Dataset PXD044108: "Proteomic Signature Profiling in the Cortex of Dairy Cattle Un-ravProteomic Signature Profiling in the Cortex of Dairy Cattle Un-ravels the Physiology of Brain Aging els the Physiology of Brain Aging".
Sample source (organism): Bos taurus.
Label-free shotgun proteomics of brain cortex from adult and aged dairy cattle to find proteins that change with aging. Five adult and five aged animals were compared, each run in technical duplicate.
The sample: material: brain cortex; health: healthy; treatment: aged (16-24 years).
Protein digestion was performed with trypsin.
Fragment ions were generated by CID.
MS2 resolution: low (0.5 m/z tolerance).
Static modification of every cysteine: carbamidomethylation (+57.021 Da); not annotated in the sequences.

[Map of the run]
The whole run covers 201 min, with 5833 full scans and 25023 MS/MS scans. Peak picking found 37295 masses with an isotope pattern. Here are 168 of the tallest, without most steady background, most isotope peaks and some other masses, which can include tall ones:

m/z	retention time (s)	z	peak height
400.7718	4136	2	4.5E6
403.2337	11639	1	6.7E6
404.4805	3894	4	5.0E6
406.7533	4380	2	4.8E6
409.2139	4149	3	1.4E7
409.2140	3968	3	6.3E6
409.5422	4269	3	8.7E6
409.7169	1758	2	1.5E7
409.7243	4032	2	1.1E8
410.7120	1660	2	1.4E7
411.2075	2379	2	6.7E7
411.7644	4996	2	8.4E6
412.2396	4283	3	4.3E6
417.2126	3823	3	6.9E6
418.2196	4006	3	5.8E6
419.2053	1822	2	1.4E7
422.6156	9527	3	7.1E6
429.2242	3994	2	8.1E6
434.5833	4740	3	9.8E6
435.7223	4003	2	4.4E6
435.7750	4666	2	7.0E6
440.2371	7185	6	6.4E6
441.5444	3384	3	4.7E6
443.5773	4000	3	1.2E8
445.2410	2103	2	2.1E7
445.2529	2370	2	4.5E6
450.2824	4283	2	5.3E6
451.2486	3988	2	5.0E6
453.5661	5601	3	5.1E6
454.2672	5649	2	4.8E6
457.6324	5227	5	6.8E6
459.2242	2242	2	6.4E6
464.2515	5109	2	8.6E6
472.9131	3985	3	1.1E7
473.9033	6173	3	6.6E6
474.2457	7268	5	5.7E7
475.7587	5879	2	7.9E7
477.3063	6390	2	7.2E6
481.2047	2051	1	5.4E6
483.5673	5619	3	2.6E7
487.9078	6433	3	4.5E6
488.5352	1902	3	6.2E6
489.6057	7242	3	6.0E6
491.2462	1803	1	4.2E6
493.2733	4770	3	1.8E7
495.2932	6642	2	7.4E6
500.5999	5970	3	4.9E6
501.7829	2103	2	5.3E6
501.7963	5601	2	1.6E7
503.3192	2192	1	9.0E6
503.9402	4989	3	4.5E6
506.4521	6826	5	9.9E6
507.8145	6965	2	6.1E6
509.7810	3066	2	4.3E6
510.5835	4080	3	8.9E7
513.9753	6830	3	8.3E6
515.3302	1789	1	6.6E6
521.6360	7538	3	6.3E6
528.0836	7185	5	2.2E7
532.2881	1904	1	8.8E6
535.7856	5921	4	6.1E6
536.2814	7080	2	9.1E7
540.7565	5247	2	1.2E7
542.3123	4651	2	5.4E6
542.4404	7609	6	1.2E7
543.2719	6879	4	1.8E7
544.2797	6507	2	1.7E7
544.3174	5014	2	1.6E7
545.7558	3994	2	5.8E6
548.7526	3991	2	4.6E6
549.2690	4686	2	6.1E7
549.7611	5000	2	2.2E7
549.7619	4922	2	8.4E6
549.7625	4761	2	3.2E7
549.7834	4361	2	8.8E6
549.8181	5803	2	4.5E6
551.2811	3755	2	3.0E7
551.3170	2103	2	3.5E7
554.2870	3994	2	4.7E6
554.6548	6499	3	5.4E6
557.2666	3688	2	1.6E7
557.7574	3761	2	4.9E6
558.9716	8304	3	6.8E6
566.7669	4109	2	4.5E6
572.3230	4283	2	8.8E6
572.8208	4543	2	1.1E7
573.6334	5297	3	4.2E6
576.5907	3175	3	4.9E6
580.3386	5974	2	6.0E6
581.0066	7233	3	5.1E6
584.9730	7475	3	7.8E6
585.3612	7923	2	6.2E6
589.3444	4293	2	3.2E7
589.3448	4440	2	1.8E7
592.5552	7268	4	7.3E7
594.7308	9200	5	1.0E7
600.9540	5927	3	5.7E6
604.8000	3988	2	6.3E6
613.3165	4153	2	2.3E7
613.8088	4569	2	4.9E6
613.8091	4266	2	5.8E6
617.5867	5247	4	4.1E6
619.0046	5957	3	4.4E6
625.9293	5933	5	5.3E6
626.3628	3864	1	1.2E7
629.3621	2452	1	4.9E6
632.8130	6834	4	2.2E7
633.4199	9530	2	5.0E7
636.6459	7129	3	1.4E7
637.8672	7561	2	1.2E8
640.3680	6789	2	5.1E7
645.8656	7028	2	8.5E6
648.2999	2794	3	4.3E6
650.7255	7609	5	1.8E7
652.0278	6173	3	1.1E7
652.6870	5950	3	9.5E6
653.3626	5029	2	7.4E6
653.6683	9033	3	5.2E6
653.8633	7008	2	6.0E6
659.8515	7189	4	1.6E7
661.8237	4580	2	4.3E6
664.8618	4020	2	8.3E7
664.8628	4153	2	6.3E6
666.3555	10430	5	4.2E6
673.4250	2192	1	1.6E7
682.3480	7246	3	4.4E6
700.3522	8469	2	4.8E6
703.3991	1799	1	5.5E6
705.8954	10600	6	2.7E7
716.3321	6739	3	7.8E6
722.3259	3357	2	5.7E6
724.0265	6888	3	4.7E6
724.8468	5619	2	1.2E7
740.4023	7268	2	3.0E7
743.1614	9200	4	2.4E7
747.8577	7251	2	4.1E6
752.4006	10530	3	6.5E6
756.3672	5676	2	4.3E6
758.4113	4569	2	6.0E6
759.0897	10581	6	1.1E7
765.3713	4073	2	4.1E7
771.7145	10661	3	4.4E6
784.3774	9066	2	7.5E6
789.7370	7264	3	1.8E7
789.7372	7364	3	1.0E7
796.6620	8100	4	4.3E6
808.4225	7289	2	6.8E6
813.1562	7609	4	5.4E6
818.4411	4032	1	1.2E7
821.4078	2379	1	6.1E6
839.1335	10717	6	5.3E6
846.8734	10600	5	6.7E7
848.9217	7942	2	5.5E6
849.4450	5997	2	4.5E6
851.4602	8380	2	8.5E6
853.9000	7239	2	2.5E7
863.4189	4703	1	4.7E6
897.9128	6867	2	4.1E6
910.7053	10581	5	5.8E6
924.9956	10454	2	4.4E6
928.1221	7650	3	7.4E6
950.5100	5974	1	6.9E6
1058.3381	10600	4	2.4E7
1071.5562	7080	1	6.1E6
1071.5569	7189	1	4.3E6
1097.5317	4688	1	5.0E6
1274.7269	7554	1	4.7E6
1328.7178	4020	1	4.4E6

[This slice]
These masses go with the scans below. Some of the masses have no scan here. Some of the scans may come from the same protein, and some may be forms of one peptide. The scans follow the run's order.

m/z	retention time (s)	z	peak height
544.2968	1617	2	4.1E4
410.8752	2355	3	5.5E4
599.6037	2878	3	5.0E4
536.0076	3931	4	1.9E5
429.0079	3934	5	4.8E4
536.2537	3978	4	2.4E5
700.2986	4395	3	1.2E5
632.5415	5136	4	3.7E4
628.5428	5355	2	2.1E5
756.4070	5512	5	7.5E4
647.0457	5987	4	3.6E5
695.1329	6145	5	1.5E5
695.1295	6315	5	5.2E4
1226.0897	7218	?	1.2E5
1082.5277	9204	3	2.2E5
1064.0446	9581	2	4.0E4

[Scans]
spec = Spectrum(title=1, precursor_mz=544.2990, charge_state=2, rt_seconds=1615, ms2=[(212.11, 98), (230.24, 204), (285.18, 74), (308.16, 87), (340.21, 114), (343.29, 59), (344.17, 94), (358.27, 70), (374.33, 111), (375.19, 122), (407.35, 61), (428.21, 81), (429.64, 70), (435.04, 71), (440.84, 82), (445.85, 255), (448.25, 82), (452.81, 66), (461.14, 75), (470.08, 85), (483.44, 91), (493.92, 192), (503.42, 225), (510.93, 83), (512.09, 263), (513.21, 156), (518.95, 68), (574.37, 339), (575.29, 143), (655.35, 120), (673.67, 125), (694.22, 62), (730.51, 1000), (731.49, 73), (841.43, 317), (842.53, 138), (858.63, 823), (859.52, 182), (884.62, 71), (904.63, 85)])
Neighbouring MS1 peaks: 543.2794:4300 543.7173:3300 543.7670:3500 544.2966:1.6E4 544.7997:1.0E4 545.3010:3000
Ranked matches:
- TKQGVAEAAGR - confident
Source protein: Alpha-synuclein (SNCA, Q3T0G8)
Assigned peaks:
ion	m/z
y4	374.33
y5	503.42
y6	574.37
y8	730.51
y9	858.63
y10++	493.92
b2	230.24
b3	358.27
y3-H2O	285.18
b3-H2O	340.21
y6 isotope	575.29
y8 isotope	731.49
y9 isotope	859.52

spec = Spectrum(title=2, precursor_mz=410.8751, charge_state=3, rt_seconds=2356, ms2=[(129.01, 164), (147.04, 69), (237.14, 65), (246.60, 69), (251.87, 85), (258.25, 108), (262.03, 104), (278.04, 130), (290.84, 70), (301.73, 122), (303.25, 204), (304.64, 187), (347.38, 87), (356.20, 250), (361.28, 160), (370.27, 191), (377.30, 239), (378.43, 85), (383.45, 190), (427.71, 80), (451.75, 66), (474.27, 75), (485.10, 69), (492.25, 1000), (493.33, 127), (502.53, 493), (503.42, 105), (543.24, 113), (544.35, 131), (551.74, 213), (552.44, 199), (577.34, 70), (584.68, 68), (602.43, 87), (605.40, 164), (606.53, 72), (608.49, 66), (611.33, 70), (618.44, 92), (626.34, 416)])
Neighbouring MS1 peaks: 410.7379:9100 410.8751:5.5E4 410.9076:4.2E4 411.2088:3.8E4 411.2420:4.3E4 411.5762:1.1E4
Ranked matches:
- KGPGAGSALDDSR - confident
Source protein: AP-2 complex subunit alpha (AP2A2, A0A3Q1LIW3)
Assigned peaks:
ion	m/z
y2	262.03
y3	377.30
y4	492.25
y4++	246.60
y5	605.40
y5++	303.25
y12++	551.74
b7++	278.04
b8	626.34
b9++	370.27
b10++	427.71
y4-H2O	474.27
b9-H2O++	361.28
y3 isotope	378.43
y4 isotope	493.33
y5 isotope	606.53

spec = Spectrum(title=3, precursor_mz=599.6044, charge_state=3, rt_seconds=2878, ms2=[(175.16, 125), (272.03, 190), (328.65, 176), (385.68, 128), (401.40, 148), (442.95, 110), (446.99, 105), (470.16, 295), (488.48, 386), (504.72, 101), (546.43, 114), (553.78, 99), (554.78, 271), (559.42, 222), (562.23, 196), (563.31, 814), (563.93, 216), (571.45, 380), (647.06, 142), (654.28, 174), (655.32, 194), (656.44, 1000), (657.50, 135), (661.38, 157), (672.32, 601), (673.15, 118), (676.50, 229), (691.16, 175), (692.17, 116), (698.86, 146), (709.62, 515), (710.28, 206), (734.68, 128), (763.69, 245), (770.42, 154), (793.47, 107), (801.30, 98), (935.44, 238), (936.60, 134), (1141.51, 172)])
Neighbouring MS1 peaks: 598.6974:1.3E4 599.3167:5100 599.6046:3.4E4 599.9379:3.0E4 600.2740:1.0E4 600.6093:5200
Ranked matches:
- DKDSPEPEENPASEPR - confident
Source protein: Hepatic and glial cell adhesion molecule (HEPACAM, A4FUY1)
Assigned peaks:
ion	m/z
y1	175.16
y3	401.40
y4	488.48
y5	559.42
y6	656.44
y7	770.42
y10++	563.31
y12++	676.50
b6	672.32
b10	1141.51
b10++	571.45
b13++	698.86
b14++	763.69
b6-H2O	654.28
y2 or b5++	272.03
b12++ or b6-NH3	655.32
y6 isotope	657.50
b6 isotope	673.15

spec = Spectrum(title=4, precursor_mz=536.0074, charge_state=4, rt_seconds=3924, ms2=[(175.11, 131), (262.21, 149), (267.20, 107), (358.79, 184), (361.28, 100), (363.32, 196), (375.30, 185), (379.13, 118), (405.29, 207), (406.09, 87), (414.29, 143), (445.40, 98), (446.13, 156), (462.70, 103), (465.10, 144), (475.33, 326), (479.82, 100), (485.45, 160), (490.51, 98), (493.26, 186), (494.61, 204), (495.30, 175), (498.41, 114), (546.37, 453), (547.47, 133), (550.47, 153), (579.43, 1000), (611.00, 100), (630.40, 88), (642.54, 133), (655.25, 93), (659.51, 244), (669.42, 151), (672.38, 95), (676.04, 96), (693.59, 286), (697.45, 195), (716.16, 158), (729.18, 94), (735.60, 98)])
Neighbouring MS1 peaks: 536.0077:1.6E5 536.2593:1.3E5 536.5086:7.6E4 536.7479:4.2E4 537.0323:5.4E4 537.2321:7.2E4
Ranked matches:
- HNGPEHWHKDFPIANGER - confident
Source protein: Carbonic anhydrase 2 (CA2, P00921)
Assigned peaks:
ion	m/z
y1	175.11
y3	361.28
y4	475.33
y5	546.37
y6	659.51
y11++	642.54
y12++	735.60
y14+++	579.43
b6	672.38
b8++	498.41
b11++	693.59
y5 isotope	547.47

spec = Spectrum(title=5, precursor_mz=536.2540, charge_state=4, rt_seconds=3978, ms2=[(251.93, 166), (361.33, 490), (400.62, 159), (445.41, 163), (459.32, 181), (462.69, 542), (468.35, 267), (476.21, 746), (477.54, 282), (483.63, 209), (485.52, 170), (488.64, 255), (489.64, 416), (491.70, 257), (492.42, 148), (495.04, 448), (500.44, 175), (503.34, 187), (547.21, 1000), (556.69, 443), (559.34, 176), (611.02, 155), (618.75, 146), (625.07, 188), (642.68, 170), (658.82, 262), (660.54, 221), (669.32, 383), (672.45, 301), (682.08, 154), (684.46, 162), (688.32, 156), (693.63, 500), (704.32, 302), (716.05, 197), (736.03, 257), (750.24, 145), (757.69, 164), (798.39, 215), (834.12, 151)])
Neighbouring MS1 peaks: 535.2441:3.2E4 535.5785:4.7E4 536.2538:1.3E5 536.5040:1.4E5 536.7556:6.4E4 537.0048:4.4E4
Compared with scan 4, this peptide measures about 0.99 Da heavier. Shared peaks include scan 4's b6, b11++, y3 and y12++.
Ranked matches:
- HNGPEHWHKDFPIAN(deam)GER - confident
Source protein: Carbonic anhydrase 2 (CA2, P00921)
Assigned peaks:
ion	m/z
y3	361.33
y4	476.21
y5	547.21
y6	660.54
y7	757.69
y12++	736.03
y17+++	669.32
b6	672.45
b11++	693.63
b11+++	462.69
b12+++	495.04
b13++	798.39
b14++	834.12
b14+++	556.69
y4-NH3	459.32
b10-H2O++	611.02
b11-H2O++	684.46

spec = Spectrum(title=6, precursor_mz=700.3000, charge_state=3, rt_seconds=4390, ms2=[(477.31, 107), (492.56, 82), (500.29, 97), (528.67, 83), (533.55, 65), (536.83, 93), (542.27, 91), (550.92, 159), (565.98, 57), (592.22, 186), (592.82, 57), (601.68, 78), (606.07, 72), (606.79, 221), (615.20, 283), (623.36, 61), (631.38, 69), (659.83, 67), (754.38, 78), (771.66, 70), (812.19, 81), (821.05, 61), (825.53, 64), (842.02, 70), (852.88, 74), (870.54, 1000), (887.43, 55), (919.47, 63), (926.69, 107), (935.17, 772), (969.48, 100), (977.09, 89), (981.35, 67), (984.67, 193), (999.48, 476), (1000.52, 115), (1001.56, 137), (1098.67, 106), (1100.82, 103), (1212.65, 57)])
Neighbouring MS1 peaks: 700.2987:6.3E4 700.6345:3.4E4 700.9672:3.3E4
Ranked matches:
- MVNNGHSFNVEYDDSQDK - confident
Source protein: Carbonic anhydrase 2 (CA2, P00921)
Assigned peaks:
ion	m/z
y4	477.31
y5	592.22
y7	870.54
y8	999.48
y8++	500.29
y9	1098.67
y10	1212.65
y14++	821.05
y16++	935.17
y17++	984.67
b8	887.43
b9	1001.56
b10	1100.82
b10++	550.92
b11++	615.20
b13++	754.38
b16++	919.47
b17++	977.09
b9-H2O++	492.56
b14++ or y14-H2O++	812.19
y8 isotope	1000.52

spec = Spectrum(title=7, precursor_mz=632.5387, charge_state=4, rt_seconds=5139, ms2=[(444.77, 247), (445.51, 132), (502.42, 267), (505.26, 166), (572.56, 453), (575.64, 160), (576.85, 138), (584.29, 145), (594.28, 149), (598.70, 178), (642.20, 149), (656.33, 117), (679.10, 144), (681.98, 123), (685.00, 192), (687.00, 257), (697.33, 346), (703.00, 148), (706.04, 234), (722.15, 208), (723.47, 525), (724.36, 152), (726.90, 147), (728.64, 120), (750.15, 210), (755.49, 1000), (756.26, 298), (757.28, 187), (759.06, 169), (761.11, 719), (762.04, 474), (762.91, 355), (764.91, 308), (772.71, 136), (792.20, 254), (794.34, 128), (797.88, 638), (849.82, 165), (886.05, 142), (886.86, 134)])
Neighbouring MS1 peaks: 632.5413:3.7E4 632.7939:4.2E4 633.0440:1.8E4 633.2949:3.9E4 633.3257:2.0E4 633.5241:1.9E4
Ranked matches:
- M(ox)VNN(deam)GHSFNVEYDDSQDKAVLK - possible
- M(ox)VN(deam)NGHSFNVEYDDSQDKAVLK - unlikely
- M(ox)VNNGHSFN(deam)VEYDDSQDKAVLK - unlikely
The site of the modification is ambiguous.
Source protein: Carbonic anhydrase 2 (CA2, P00921), if the peptide is right
Assigned peaks, assuming the first:
ion	m/z
y12++	706.04
y13++	755.49
y15++	886.05
y20+++	761.11

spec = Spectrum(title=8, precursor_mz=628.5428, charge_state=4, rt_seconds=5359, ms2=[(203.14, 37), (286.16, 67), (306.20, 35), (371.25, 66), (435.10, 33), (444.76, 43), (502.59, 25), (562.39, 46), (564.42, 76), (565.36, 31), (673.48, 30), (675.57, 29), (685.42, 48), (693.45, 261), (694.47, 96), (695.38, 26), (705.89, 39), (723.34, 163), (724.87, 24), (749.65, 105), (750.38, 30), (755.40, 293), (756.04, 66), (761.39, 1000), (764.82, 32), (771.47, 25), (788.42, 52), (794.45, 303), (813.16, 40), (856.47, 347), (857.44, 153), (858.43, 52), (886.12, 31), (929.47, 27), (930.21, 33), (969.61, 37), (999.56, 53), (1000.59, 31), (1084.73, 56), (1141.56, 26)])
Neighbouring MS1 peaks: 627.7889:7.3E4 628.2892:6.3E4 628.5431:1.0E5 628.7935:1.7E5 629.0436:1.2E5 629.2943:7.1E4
Ranked matches:
- MVNN(deam)GHSFNVEYDDSQDKAVLK - likely
- MVN(deam)NGHSFNVEYDDSQDKAVLK - unlikely
- MVNNGHSFN(deam)VEYDDSQDKAVLK - unlikely
The site of the modification is ambiguous.
Source protein: Carbonic anhydrase 2 (CA2, P00921)
Assigned peaks, assuming the first:
ion	m/z
y6	673.48
y12++	705.89
y15++	886.12
y16++	929.47
y20+++	761.39
y21+++	794.45
b7++	371.25
a2	203.14
b7-H2O or y19+++	723.34

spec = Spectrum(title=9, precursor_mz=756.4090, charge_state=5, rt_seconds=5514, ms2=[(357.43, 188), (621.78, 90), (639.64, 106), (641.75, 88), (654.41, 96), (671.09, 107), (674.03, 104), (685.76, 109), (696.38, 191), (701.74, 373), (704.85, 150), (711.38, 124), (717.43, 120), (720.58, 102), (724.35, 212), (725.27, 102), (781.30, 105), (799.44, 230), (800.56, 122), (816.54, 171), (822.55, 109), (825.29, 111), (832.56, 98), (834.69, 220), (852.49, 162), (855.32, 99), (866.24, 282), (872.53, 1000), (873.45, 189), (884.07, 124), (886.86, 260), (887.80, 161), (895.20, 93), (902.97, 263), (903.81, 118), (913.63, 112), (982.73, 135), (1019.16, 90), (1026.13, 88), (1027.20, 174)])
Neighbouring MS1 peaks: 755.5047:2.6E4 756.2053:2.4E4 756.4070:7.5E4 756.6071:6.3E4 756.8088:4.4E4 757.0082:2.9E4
Ranked matches: unknown

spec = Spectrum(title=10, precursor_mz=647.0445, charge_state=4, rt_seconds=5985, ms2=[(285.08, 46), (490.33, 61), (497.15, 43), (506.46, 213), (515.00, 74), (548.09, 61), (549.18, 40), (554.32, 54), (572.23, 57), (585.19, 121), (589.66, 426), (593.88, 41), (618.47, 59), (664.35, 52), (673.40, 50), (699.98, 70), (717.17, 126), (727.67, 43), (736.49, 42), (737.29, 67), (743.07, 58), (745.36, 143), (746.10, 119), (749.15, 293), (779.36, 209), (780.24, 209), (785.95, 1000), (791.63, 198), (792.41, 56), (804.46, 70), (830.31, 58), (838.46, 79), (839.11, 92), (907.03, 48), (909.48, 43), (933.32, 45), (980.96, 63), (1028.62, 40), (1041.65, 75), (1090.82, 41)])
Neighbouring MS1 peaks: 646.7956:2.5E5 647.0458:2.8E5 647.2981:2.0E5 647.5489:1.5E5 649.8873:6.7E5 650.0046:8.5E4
Ranked matches:
- LVQFHFHWGSSDDQGSEHTVDR as its M+1 isotope - possible
- LVQ(deam)FHFHWGSSDDQGSEHTVDR - unlikely
A deamidated peptide is hard to tell from a heavier isotope of the unmodified one.
Source protein: Carbonic anhydrase 2 (CA2, P00921), if the peptide is right
Assigned peaks, assuming the first:
ion	m/z
y4	490.33
y9	1028.62
y10++	572.23
y12++	673.40
y13++	717.17
y14++	745.36
y15++	838.46
y16++	907.03
y19+++	749.15
y20+++	791.63
b7	909.48

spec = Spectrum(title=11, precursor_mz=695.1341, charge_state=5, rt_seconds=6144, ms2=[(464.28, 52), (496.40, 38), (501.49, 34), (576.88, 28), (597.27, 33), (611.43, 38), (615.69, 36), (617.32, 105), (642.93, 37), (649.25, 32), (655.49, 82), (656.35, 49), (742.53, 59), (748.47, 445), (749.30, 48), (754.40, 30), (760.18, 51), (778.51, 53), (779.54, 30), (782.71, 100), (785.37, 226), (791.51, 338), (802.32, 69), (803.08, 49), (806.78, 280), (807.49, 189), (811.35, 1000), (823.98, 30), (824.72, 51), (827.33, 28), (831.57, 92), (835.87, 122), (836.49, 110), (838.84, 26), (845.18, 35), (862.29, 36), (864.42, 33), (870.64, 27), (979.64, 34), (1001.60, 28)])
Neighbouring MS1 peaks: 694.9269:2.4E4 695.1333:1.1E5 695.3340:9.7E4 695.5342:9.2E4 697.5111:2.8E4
Ranked matches:
- MVNNGHSFNVEYDDSQDKAVLKDGPLTGTYR as its M+1 isotope - possible
- MVNN(deam)GHSFNVEYDDSQDKAVLKDGPLTGTYR - unlikely
A deamidated peptide is hard to tell from a heavier isotope of the unmodified one.
Source protein: Carbonic anhydrase 2 (CA2, P00921), if the peptide is right
Assigned peaks, assuming the first:
ion	m/z
y4	496.40
y5	597.27
y7	807.49
y8	864.42
y17+++	617.32
y18+++	655.49
y20+++	748.47
y21+++	791.51
b9	1001.60
b22+++	831.57

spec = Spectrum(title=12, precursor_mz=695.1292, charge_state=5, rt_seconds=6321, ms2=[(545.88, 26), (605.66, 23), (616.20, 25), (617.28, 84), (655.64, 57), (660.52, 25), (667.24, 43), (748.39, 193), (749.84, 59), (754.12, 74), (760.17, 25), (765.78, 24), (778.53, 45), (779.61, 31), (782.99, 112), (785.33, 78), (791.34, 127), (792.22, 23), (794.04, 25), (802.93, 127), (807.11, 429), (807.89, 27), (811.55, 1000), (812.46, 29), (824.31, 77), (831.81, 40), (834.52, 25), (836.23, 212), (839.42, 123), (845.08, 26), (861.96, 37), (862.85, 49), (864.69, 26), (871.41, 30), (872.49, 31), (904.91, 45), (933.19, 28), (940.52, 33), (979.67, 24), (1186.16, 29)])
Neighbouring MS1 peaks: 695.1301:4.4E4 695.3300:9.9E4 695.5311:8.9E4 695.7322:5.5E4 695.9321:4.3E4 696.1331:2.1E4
Ranked matches:
- MVNN(deam)GHSFNVEYDDSQDKAVLKDGPLTGTYR - possible
- MVN(deam)NGHSFNVEYDDSQDKAVLKDGPLTGTYR - unlikely
- MVNNGHSFN(deam)VEYDDSQDKAVLKDGPLTGTYR - unlikely
The site of the modification is ambiguous.
Source protein: Carbonic anhydrase 2 (CA2, P00921), if the peptide is right
Assigned peaks, assuming the first:
ion	m/z
y7	807.11
y17+++	617.28
y20+++	748.39
y21++	1186.16
y21+++	791.34
b8-NH3	871.41

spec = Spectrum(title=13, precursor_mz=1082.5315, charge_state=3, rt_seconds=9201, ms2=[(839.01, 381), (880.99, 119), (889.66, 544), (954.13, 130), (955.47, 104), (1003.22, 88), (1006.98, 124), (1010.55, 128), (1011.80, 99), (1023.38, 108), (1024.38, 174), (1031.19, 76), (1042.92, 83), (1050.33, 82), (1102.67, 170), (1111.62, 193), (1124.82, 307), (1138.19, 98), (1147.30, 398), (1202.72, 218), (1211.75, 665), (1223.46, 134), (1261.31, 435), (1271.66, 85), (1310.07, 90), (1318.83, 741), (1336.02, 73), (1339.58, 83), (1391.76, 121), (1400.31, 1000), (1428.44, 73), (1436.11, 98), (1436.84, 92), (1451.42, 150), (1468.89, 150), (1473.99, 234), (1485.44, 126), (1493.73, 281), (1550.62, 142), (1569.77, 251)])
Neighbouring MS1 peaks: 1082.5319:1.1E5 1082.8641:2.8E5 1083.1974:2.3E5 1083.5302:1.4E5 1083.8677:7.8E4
Ranked matches:
- ADLFYDVEASDLETPKDIVTNCEVFNLK - confident
Source protein: Histidine-rich glycoprotein (BTHRG, Q9BGU1)
Assigned peaks:
ion	m/z
y8	1023.38
y9	1124.82
y10	1223.46
y14++	839.01
y15++	889.66
y16++	954.13
y17++	1010.55
y20++	1147.30
y21++	1211.75
y22++	1261.31
y23++	1318.83
y24++	1400.31
y25++	1473.99
b9	1024.38
b12	1339.58
b13	1468.89
b14	1569.77
b17++	955.47
b25++	1436.84
b26++	1493.73
b27++	1550.62
b18-H2O++	1003.22
b10 or y19++	1111.62

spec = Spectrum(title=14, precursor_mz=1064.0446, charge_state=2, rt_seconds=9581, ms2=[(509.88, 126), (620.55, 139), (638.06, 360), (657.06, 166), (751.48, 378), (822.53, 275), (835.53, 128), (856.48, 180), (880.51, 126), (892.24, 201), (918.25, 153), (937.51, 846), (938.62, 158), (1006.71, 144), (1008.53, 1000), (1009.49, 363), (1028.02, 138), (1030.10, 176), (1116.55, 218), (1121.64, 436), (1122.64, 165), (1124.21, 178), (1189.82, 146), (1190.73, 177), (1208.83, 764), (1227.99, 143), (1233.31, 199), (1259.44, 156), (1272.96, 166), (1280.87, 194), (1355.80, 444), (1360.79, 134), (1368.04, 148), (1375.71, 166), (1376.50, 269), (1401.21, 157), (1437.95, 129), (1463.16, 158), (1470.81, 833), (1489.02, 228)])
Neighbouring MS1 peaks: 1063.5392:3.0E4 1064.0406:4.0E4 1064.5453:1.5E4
Ranked matches: no peptide assigned

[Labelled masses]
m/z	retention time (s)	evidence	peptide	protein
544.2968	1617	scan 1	TKQGVAEAAGR	SNCA
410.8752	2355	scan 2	KGPGAGSALDDSR	AP2A2
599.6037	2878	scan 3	DKDSPEPEENPASEPR	HEPACAM
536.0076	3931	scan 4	HNGPEHWHKDFPIANGER	CA2
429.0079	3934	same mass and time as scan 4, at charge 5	HNGPEHWHKDFPIANGER	CA2
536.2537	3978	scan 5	HNGPEHWHKDFPIAN(deam)GER	CA2
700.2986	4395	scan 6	MVNNGHSFNVEYDDSQDK	CA2
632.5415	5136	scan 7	M(ox)VNN(deam)GHSFNVEYDDSQDKAVLK (only a guess)	CA2, if the peptide is right
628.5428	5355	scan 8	MVNN(deam)GHSFNVEYDDSQDKAVLK (site uncertain)	CA2
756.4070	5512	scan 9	unknown	-
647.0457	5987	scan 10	LVQFHFHWGSSDDQGSEHTVDR as its M+1 isotope (only a guess)	CA2, if the peptide is right
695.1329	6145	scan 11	MVNNGHSFNVEYDDSQDKAVLKDGPLTGTYR as its M+1 isotope (uncertain)	CA2, if the peptide is right
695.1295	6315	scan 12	MVNN(deam)GHSFNVEYDDSQDKAVLKDGPLTGTYR (uncertain)	CA2, if the peptide is right
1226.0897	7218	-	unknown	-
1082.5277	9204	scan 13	ADLFYDVEASDLETPKDIVTNCEVFNLK	BTHRG
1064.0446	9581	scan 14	unknown	-

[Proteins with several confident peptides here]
- Scans 4, 5, 6 and 8: 3 peptides of Carbonic anhydrase 2 (CA2, P00921). These scans cover residues 10-27 and 59-80 of its 260 residues. Scans 7, 10, 11 and 12 may belong here too.